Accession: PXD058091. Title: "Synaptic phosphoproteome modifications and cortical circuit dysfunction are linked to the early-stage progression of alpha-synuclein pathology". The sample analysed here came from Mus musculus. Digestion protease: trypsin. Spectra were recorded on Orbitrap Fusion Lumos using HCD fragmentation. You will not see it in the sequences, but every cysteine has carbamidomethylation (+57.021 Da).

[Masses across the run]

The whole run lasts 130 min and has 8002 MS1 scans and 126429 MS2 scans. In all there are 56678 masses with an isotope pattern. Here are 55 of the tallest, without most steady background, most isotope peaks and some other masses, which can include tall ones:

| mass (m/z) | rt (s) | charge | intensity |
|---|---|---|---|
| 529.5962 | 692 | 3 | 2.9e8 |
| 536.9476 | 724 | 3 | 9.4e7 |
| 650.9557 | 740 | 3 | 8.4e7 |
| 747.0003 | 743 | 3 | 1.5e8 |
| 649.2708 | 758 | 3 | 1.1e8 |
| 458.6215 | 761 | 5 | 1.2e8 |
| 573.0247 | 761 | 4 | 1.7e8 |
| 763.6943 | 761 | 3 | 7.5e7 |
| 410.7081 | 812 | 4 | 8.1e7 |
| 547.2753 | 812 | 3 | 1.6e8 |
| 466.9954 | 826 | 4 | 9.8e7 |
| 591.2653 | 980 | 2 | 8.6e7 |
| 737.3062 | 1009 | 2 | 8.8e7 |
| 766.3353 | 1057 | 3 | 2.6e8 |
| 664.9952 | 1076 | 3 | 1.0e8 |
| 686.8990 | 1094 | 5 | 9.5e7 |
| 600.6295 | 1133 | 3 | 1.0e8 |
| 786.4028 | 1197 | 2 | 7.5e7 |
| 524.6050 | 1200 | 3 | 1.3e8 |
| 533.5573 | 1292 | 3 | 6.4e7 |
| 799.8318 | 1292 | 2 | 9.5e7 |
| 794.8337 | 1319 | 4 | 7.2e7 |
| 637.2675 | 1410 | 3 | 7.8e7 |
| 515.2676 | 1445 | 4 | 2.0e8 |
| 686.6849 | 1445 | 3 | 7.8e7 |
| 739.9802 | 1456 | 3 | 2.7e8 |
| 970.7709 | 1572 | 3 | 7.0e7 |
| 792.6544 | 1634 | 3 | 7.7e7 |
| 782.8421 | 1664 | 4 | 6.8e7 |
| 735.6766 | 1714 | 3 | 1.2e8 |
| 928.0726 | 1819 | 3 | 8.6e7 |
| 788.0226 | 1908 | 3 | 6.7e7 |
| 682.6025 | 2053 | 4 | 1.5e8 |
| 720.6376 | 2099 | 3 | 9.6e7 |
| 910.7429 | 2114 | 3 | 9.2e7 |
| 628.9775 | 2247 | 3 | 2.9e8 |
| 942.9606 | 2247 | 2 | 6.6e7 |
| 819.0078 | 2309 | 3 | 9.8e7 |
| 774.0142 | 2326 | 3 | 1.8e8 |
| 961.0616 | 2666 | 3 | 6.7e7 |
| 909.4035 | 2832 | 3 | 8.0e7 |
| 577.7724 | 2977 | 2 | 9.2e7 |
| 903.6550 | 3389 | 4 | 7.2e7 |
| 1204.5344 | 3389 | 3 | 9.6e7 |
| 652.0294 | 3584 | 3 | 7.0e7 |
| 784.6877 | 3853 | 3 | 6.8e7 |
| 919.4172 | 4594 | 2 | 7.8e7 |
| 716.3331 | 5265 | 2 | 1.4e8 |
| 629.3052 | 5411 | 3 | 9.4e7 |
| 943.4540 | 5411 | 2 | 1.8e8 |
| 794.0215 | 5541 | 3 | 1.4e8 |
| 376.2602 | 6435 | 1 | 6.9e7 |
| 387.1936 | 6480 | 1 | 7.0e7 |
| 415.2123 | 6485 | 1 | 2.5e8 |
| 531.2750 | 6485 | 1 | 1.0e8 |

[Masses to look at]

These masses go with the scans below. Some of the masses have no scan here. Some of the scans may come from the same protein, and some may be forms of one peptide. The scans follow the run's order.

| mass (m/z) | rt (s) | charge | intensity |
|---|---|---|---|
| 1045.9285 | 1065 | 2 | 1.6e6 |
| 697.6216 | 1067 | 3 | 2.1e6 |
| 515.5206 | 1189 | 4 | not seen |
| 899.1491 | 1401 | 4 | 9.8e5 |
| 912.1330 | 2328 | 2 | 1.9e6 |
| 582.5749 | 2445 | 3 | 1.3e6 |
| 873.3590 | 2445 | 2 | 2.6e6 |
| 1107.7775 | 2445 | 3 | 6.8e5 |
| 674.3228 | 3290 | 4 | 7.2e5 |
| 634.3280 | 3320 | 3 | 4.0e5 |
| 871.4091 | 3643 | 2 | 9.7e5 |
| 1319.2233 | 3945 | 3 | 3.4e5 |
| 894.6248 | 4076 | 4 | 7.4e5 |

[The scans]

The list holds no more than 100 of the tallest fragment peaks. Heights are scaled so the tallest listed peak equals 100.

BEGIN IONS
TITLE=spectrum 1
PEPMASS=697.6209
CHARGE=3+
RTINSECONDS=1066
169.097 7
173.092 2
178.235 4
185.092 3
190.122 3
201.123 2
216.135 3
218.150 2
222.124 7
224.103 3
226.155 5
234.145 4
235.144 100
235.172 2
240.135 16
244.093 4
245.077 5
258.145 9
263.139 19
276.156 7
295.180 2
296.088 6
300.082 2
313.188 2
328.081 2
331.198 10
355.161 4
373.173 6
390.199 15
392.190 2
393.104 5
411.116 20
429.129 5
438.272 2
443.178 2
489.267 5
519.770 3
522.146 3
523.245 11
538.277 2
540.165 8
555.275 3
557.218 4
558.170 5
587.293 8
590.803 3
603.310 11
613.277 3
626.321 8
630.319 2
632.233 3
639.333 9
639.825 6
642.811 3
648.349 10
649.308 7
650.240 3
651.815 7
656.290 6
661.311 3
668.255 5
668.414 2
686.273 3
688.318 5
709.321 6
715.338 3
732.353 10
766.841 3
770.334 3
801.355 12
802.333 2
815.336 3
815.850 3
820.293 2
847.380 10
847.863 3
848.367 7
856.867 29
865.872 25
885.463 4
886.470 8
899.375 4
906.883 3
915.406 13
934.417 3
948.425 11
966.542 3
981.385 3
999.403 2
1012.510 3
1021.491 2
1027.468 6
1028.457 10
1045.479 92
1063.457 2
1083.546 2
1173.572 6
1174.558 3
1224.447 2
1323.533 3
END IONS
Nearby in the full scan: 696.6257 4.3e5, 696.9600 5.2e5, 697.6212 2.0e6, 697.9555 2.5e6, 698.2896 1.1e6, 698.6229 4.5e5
Proposed peptide: YVES[+79.9663]DDEKPTDENVNEK
Estimated probability: 99%
Source protein: Transcriptional regulator ATRX (Atrx, Q61687)
Assignments: 226.155 = int(KP), 235.144 = a2, 244.093 = int(EN), 245.077 = int(DE), 258.145 = y2-H2O, 263.139 = b2, 276.156 = y2, 373.173 = y3-NH3, 390.199 = y3, 443.178 = int(PTDE), 489.267 = y4, 523.245 = y9²⁺, 557.218 = int(PTDEN), 587.293 = y10²⁺, 603.310 = y5, 642.811 = y11-H2O²⁺, 651.815 = y11²⁺, 656.290 = int(PTDENV), 709.321 = y12²⁺, 732.353 = y6, 766.841 = y13²⁺, 801.355 = y14-H3PO4²⁺, 820.293 = b7-H3PO4, 847.380 = y7, 865.872 = y15-H3PO4²⁺, 915.406 = y16-H3PO4²⁺, 948.425 = y8, 1027.468 = y9-H2O, 1028.457 = y9-NH3, 1045.479 = y9, 1173.572 = y10

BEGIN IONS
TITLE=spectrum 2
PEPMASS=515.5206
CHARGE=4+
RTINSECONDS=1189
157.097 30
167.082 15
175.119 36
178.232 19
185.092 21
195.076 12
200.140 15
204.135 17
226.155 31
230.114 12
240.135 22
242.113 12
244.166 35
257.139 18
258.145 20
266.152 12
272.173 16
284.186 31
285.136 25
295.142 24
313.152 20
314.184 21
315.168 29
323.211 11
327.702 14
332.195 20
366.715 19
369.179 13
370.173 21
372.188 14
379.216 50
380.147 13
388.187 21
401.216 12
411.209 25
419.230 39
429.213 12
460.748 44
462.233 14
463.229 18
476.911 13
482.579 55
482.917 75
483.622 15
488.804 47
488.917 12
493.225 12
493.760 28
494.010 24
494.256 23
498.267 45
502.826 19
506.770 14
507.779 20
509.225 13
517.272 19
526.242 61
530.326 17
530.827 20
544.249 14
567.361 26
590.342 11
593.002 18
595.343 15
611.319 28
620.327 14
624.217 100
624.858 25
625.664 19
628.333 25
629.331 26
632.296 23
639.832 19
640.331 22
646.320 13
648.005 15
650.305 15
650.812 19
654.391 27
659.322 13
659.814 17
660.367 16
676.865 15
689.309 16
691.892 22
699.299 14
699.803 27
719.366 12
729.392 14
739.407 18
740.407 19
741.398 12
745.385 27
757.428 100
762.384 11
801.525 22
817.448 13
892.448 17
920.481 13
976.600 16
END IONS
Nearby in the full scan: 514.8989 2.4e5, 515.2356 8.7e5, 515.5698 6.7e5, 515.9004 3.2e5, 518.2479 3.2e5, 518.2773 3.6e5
Proposed peptide: SPGSPHNPKT[+79.9663]PPKSPVVPR
Estimated probability: 75%
Other possibilities: SPGS[+79.9663]PHNPKTPPKSPVVPR 20%
The site of the modification is ambiguous.
Source protein: Tau-tubulin kinase 2 (Ttbk2, Q3UVR3)
Assignments (best match): 157.097 = a2, 167.082 = b2-H2O, 175.119 = y1, 185.092 = b2, 242.113 = b3, 272.173 = y2, 284.186 = y5²⁺, 327.702 = y6²⁺, 488.804 = y9²⁺, 493.760 = y18⁴⁺, 494.010 = y18⁴⁺ M+1, 494.256 = y18⁴⁺ M+2, 530.326 = y10-H3PO4²⁺, 530.827 = y10-H3PO4²⁺ M+1, 567.361 = y5, 625.664 = y17³⁺, 654.391 = y6, 691.892 = y12²⁺, 817.448 = y14²⁺, 976.600 = y9

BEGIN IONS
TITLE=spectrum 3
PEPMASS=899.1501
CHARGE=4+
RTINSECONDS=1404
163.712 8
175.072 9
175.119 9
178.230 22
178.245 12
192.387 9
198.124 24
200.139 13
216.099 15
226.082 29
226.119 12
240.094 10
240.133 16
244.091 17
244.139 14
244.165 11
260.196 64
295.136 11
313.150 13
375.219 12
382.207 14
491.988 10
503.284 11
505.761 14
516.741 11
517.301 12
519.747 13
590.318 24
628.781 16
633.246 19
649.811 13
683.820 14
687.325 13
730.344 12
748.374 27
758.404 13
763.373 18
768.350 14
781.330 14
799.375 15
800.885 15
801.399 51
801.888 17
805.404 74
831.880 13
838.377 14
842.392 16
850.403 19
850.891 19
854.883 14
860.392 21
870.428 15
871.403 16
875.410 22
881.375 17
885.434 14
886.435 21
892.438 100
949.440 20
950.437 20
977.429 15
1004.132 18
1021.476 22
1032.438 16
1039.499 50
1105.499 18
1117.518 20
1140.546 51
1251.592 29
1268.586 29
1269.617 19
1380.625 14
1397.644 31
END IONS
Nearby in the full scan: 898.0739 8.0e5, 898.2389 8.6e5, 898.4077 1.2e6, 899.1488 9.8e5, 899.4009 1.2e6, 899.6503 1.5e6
Proposed peptide: SSS[+79.9663]KDSRPSQAAGDNQGDEAKEQTFSGGTSQDIK
Estimated probability: 40%
Other possibilities: SSSKDS[+79.9663]RPSQAAGDNQGDEAKEQTFSGGTSQDIK 20%; S[+79.9663]SSKDSRPSQAAGDNQGDEAKEQTFSGGTSQDIK 15%; SSSKDSRPS[+79.9663]QAAGDNQGDEAKEQTFSGGTSQDIK 10%
The site of the modification is ambiguous.
Source protein: Thyroid hormone receptor-associated protein 3 (Thrap3, Q569Z6)
Assignments (best match): 175.072 = b2, 200.139 = int(AK), 216.099 = int(SQ), 244.091 = b3-H3PO4, 244.139 = int(SR), 260.196 = y2, 313.150 = int(PSQ), 375.219 = y3, 503.284 = y4, 590.318 = y5, 730.344 = b7-H3PO4, 748.374 = y7, 763.373 = y14²⁺, 805.404 = y8, 875.410 = y9-NH3, 892.438 = y9, 949.440 = y18²⁺, 1021.476 = y10-H2O, 1039.499 = y10, 1140.546 = y11, 1251.592 = y12-NH3, 1380.625 = y13-NH3, 1397.644 = y13

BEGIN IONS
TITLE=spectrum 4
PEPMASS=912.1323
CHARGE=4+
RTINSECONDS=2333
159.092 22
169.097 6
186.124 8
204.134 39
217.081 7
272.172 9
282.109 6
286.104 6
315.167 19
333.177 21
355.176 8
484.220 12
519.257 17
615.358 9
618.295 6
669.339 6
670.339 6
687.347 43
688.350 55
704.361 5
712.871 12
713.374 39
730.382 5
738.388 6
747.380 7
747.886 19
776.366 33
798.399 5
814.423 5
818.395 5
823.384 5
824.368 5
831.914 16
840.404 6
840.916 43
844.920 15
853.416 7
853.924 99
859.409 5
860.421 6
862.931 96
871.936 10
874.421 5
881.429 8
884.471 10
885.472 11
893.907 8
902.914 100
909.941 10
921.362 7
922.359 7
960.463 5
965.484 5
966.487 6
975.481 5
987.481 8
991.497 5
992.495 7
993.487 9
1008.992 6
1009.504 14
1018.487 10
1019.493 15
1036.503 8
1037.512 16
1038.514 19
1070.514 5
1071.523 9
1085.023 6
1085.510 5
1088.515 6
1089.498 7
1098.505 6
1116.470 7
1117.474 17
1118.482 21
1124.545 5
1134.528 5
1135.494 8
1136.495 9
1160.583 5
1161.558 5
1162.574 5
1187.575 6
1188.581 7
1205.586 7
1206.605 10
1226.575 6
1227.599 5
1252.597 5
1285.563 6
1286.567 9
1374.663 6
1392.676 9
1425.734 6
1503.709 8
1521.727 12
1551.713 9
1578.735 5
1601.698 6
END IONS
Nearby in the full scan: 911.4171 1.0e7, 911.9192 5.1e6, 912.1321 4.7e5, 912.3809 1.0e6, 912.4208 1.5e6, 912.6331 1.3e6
Proposed peptide: TDS[+79.9663]FSNTASS[+79.9663]PDATSPTGPLPSDQHQEDSGKAPR
Estimated probability: 15%
Other possibilities: TDS[+79.9663]FSNTASSPDATS[+79.9663]PTGPLPSDQHQEDSGKAPR 10%; TDSFSNTASS[+79.9663]PDATS[+79.9663]PTGPLPSDQHQEDSGKAPR 10%; TDSFS[+79.9663]NTASS[+79.9663]PDATSPTGPLPSDQHQEDSGKAPR 5%
The site of the modification is ambiguous.
Source protein: Rho GTPase-activating protein 25 (Arhgap25, Q8BYW1), if the peptide is right
Assignments (best match): 217.081 = b2, 272.172 = y2, 286.104 = b3-H3PO4, 615.358 = y6, 618.295 = y11-NH3²⁺, 730.382 = y7, 776.366 = y14²⁺, 881.429 = y16²⁺, 909.941 = y17²⁺, 960.463 = y18²⁺, 987.481 = y9, 1008.992 = y19²⁺, 1124.545 = y10, 1252.597 = y11, 1551.713 = y14

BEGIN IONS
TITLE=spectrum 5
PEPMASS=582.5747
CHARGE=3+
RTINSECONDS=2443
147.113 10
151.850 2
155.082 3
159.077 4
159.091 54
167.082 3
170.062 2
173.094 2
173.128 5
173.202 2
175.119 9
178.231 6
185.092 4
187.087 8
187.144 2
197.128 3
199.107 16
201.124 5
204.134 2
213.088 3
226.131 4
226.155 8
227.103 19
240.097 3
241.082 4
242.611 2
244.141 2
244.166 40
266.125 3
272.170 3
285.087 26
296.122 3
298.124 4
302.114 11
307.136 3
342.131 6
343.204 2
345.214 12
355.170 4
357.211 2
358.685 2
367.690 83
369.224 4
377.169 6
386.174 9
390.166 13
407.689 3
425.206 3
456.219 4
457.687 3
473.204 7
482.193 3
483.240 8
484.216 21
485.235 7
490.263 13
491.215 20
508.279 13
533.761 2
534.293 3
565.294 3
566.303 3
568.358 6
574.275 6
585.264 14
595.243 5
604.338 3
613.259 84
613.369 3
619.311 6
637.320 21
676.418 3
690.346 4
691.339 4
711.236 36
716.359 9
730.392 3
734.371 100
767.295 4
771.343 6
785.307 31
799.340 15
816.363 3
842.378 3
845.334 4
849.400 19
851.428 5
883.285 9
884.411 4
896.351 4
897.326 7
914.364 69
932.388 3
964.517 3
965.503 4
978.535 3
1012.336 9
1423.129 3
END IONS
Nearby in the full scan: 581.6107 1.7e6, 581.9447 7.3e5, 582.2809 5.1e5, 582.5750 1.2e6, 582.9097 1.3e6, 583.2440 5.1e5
Proposed peptide: S[+79.9663]REEEWDPEYTPK
Estimated probability: 99%
Source protein: Thyroid hormone receptor-associated protein 3 (Thrap3, Q569Z6)
Assignments: 147.113 = y1, 159.091 = imm. W, 185.092 = int(DP-CO), 199.107 = int(TP), 213.088 = int(DP), 226.131 = b2-H3PO4, 226.155 = y2-H2O, 227.103 = int(PE), 242.611 = b4-H3PO4²⁺, 244.166 = y2, 302.114 = int(WD), 307.136 = b5-H3PO4²⁺, 342.131 = int(DPE), 345.214 = y3, 355.170 = b3-H3PO4, 358.685 = y6-H2O²⁺, 367.690 = y6²⁺, 390.166 = int(PEY), 425.206 = y7²⁺, 457.687 = b7-H3PO4²⁺, 484.216 = b4-H3PO4, 490.263 = y4-H2O, 491.215 = int(PEYT), 508.279 = y4, 613.259 = b5-H3PO4, 619.311 = y5-H2O, 637.320 = y5, 711.236 = b5, 716.359 = y6-H2O, 734.371 = y6, 799.340 = b6-H3PO4, 849.400 = y7, 897.326 = b6, 914.364 = b7-H3PO4, 1012.336 = b7

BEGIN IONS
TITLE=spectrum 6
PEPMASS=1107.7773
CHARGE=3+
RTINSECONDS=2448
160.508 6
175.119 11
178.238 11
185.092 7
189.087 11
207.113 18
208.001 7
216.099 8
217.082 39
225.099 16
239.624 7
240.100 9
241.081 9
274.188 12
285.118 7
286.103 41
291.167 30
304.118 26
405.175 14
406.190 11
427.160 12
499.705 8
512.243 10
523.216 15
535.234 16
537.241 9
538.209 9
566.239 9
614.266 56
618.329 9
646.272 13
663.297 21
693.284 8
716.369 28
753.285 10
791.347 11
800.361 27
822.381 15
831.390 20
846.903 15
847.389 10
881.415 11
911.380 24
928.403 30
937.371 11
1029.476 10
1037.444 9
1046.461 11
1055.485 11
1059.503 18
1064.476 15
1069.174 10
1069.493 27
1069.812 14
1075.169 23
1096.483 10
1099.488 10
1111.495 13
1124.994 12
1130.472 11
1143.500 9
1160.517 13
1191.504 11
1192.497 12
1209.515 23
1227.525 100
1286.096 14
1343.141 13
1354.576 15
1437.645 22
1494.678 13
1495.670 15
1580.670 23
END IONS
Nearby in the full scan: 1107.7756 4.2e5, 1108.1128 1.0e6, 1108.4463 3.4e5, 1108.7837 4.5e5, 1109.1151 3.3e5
Proposed peptide: TDSFSNT[+79.9663]ASSPDATS[+79.9663]PTGPLPSDQHQEDSGK
Estimated probability: 25%
Other possibilities: TDSFSNTASS[+79.9663]PDATS[+79.9663]PTGPLPSDQHQEDSGK 15%; TDSFS[+79.9663]NTASSPDATS[+79.9663]PTGPLPSDQHQEDSGK 15%; TDSFSNTAS[+79.9663]SPDATS[+79.9663]PTGPLPSDQHQEDSGK 10%
The site of the modification is ambiguous.
Source protein: Rho GTPase-activating protein 25 (Arhgap25, Q8BYW1), if the peptide is right
Assignments (best match): 185.092 = int(SP), 189.087 = a2, 217.082 = b2, 286.103 = b3-H2O, 291.167 = y3, 304.118 = b3, 406.190 = y4, 535.234 = y5, 538.209 = b5, 614.266 = y11²⁺, 646.272 = y6-NH3, 663.297 = y6, 800.361 = y7, 846.903 = y16²⁺, 881.415 = y17-H3PO4²⁺, 911.380 = y8-NH3, 928.403 = y8, 1130.472 = y10, 1160.517 = y23-H3PO4²⁺, 1192.497 = b12-H3PO4, 1209.515 = y23²⁺, 1227.525 = y11, 1437.645 = y13, 1494.678 = y14, 1495.670 = y14 M+1

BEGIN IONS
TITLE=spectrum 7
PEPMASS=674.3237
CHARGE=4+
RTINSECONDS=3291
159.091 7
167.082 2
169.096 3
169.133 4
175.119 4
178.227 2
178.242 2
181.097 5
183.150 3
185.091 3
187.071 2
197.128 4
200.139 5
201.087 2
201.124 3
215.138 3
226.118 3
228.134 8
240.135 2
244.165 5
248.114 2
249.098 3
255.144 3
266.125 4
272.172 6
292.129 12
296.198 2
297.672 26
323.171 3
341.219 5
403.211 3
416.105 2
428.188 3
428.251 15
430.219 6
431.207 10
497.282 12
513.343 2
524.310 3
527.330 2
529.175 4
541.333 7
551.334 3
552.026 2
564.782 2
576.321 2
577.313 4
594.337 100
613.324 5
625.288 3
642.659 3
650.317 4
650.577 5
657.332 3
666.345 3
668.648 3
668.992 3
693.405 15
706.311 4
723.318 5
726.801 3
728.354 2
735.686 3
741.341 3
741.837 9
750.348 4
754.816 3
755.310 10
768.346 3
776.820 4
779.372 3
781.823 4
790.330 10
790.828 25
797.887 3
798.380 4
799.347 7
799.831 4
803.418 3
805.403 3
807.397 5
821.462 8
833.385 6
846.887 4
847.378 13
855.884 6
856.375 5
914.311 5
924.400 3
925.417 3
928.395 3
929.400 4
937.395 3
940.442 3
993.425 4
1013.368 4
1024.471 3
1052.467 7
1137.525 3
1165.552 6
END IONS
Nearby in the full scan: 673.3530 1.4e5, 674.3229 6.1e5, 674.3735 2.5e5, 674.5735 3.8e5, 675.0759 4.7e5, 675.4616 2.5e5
Proposed peptide: QHS[+79.9663]LPSSEHLGTDGALYQVPPQPR
Estimated probability: 55%
Other possibilities: QHSLPSS[+79.9663]EHLGTDGALYQVPPQPR 15%; QHSLPSSEHLGT[+79.9663]DGALYQVPPQPR 10%; QHSLPS[+79.9663]SEHLGTDGALYQVPPQPR 5%
The site of the modification is ambiguous.
Source protein: NCK-interacting protein with SH3 domain (Nckipsd, Q9ESJ4)
Assignments (best match): 167.082 = int(PS-H2O), 169.133 = int(VP-CO), 175.119 = y1, 185.091 = int(PS), 197.128 = int(VP), 200.139 = int(QV-CO), 226.118 = int(PQ), 228.134 = int(QV), 248.114 = b2-H2O, 249.098 = b2-NH3, 255.144 = y2-NH3, 266.125 = b2, 272.172 = y2, 292.129 = int(YQ), 297.672 = y5²⁺, 323.171 = int(PPQ), 497.282 = y4, 529.175 = b4-NH3, 576.321 = y10-NH3²⁺, 577.313 = y5-NH3, 594.337 = y5, 693.405 = y6, 726.801 = b13-NH3²⁺, 750.348 = b15-H3PO4²⁺, 754.816 = b14-H2O²⁺, 755.310 = b14-NH3²⁺, 790.330 = b15-H2O²⁺, 790.828 = b15-NH3²⁺, 799.347 = b15²⁺, 821.462 = y7, 846.887 = b16-H2O²⁺, 847.378 = b16-NH3²⁺, 855.884 = b16²⁺, 928.395 = b17-H2O²⁺

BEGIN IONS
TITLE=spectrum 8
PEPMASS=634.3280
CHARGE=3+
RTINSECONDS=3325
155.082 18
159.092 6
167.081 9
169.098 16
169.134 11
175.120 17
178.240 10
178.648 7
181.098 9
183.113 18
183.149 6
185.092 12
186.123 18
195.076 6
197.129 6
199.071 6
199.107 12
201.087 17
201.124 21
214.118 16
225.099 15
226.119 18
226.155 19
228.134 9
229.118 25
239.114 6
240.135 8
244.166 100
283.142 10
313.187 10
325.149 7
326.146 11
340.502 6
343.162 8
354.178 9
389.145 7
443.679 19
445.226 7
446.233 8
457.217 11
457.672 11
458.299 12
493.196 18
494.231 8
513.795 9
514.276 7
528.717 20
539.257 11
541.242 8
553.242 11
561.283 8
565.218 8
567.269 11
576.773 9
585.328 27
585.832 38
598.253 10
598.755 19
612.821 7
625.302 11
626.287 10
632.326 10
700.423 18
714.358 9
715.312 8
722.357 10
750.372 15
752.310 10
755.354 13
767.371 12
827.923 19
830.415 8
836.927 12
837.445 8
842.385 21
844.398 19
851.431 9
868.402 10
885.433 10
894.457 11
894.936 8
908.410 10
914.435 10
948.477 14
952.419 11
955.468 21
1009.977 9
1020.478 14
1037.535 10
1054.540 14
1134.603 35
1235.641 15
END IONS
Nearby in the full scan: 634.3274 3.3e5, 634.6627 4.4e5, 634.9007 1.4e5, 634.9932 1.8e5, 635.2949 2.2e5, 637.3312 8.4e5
Proposed peptide: LDNVSHTPSSYIETLPK
Estimated probability: 99%
Source protein: Nucleosome assembly protein 1-like 4 (Nap1l4, Q78ZA7)
Assignments: 201.124 = a2, 226.155 = y2-H2O, 229.118 = b2, 244.166 = y2, 325.149 = b3-H2O, 326.146 = int(SHT), 343.162 = b3, 458.299 = y4, 700.423 = y6, 767.371 = b7, 827.923 = y15-H2O²⁺, 836.927 = y15²⁺, 885.433 = y16-H2O²⁺, 894.457 = y16²⁺, 1020.478 = b10-H2O, 1037.535 = y9, 1134.603 = y10, 1235.641 = y11

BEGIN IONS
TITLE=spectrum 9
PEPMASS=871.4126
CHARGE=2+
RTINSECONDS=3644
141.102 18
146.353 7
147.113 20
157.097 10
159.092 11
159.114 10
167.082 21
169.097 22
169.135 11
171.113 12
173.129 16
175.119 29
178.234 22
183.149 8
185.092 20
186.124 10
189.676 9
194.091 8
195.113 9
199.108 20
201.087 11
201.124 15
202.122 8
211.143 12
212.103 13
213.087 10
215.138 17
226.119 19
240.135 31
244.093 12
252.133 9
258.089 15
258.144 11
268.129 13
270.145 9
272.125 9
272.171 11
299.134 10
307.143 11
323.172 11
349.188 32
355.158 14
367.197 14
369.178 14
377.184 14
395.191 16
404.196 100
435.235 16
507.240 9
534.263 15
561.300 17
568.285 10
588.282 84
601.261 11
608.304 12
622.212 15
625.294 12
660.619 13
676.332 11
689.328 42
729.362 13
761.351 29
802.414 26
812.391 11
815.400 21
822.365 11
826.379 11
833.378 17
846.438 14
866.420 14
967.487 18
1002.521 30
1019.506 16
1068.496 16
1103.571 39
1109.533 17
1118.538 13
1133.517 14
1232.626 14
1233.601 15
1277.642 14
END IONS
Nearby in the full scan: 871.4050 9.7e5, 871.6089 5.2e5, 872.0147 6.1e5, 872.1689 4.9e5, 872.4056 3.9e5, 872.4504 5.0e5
Proposed peptide: QTS[+79.9663]LETSILTPSPCK
Estimated probability: 85%
Other possibilities: QT[+79.9663]SLETSILTPSPCK 10%
The site of the modification is ambiguous.
Source protein: Hamartin (Tsc1, Q9EP53)
Assignments (best match): 147.113 = y1, 202.122 = a2, 212.103 = b2-H2O, 213.087 = b2-NH3, 299.134 = b3-H3PO4, 307.143 = y2, 404.196 = y3, 588.282 = y5, 608.304 = y11-NH3²⁺, 622.212 = b5-NH3, 689.328 = y6, 802.414 = y7, 1002.521 = y9, 1103.571 = y10, 1232.626 = y11

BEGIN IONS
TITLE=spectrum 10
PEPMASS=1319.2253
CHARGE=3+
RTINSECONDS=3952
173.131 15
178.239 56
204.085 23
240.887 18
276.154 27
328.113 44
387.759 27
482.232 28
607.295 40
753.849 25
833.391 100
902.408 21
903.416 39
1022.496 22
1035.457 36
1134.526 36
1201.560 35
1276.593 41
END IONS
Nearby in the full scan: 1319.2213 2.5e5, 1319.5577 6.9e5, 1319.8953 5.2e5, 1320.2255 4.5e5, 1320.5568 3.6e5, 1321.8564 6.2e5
Proposed peptide: APSPEPPTEEVAAETNST[+79.9663]PDDLEAQDALS[+79.9663]PETTEEK
Estimated probability: 65%
Other possibilities: APSPEPPTEEVAAETNS[+79.9663]TPDDLEAQDALS[+79.9663]PETTEEK 20%
The site of the modification is ambiguous.
Source protein: NCK-interacting protein with SH3 domain (Nckipsd, Q9ESJ4)
Assignments (best match): 276.154 = y2, 328.113 = int(PDD), 482.232 = b5, 607.295 = y5, 833.391 = y7, 902.408 = y8-H3PO4, 1035.457 = b10, 1134.526 = b11, 1201.560 = y11-H3PO4, 1276.593 = b13

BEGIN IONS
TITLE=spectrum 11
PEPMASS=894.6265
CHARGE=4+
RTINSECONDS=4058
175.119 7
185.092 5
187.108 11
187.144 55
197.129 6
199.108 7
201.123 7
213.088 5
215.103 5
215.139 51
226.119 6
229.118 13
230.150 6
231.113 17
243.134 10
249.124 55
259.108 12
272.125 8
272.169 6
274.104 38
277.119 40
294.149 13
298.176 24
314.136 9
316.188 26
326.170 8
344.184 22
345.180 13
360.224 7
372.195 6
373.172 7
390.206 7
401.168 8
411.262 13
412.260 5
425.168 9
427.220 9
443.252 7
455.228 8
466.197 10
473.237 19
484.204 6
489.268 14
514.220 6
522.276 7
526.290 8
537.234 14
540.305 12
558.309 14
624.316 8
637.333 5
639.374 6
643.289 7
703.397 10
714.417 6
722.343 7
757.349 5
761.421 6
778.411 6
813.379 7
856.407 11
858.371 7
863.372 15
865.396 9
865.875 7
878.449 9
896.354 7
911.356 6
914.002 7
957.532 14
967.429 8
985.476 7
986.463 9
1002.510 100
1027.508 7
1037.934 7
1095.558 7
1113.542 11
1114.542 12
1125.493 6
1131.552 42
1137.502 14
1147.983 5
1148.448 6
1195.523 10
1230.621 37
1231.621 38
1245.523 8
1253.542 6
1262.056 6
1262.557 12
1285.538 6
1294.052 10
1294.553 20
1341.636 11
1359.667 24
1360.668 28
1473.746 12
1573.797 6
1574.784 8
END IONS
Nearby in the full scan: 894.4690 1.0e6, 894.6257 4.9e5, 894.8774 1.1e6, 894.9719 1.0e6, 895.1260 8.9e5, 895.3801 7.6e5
Proposed peptide: EFITGDVEPTDAES[+79.9663]AWHSENEEEDKLAGDM[+15.9949]K
Estimated probability: 50%
Other possibilities: EFITGDVEPTDAESAWHS[+79.9663]ENEEEDKLAGDM[+15.9949]K 25%; EFITGDVEPT[+79.9663]DAESAWHSENEEEDKLAGDM[+15.9949]K 15%
The site of the modification is ambiguous.
Source protein: Nucleosome assembly protein 1-like 4 (Nap1l4, Q78ZA7)
Assignments (best match): 230.150 = y2-CH4SO, 249.124 = a2, 259.108 = b2-H2O, 277.119 = b2, 294.149 = y2, 345.180 = y3-CH4SO, 372.195 = b3-H2O, 390.206 = b3, 466.197 = y4, 473.237 = b4-H2O, 537.234 = y5, 714.417 = y7-CH4SO, 778.411 = y7, 865.875 = y15-NH3²⁺, 967.429 = y16²⁺, 1137.502 = y20-H3PO4²⁺, 1148.448 = b20²⁺, 1245.523 = y22-H3PO4²⁺, 1262.557 = y11-H2O, 1294.052 = y23-H3PO4²⁺, 1294.553 = y23-H3PO4²⁺ M+1
Likely interfering peptide: TITLEVEPSDTIENVK, 2+, precursor 894.47. Ions: 215.139 = b2, 316.188 = b3, 360.224 = y3, 489.268 = y4, 703.397 = y6, 1002.510 = y9, 1131.552 = y10, 1230.621 = y11, 1359.667 = y12, 1573.797 = y14

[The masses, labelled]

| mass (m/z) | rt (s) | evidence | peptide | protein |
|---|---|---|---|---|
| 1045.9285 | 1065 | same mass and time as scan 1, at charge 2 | YVES[+79.9663]DDEKPTDENVNEK | Atrx |
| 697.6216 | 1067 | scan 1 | YVES[+79.9663]DDEKPTDENVNEK | Atrx |
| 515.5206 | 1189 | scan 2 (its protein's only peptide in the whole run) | SPGSPHNPKT[+79.9663]PPKSPVVPR (site uncertain) | Ttbk2 (rests on one peptide) |
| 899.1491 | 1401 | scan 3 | SSS[+79.9663]KDSRPSQAAGDNQGDEAKEQTFSGGTSQDIK (site uncertain) | Thrap3 |
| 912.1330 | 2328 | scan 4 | TDS[+79.9663]FSNTASS[+79.9663]PDATSPTGPLPSDQHQEDSGKAPR (only a guess) | Arhgap25, if the peptide is right |
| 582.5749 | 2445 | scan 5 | S[+79.9663]REEEWDPEYTPK | Thrap3 |
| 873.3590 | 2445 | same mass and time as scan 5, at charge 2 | S[+79.9663]REEEWDPEYTPK | Thrap3 |
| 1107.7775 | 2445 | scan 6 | TDSFSNT[+79.9663]ASSPDATS[+79.9663]PTGPLPSDQHQEDSGK (only a guess) | Arhgap25, if the peptide is right |
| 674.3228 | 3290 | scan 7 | QHS[+79.9663]LPSSEHLGTDGALYQVPPQPR (site uncertain) | Nckipsd |
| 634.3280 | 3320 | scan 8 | LDNVSHTPSSYIETLPK | Nap1l4 |
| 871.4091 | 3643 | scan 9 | QTS[+79.9663]LETSILTPSPCK (site uncertain) | Tsc1 |
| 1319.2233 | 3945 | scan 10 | APSPEPPTEEVAAETNST[+79.9663]PDDLEAQDALS[+79.9663]PETTEEK (site uncertain) | Nckipsd |
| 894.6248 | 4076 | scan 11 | EFITGDVEPTDAES[+79.9663]AWHSENEEEDKLAGDM[+15.9949]K (site uncertain) | Nap1l4 |

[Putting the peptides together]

- Scans 3 and 5: 2 peptides of Thyroid hormone receptor-associated protein 3 (Thrap3, Q569Z6). These scans cover residues 182-215 and 860-872 of its 951 residues.
- Scans 7 and 10: 2 peptides of NCK-interacting protein with SH3 domain (Nckipsd, Q9ESJ4). These scans cover residues 145-168 and 258-293 of its 714 residues.
- Scans 8 and 11: 2 peptides of Nucleosome assembly protein 1-like 4 (Nap1l4, Q78ZA7). These scans cover residues 45-61 and 108-138 of its 375 residues.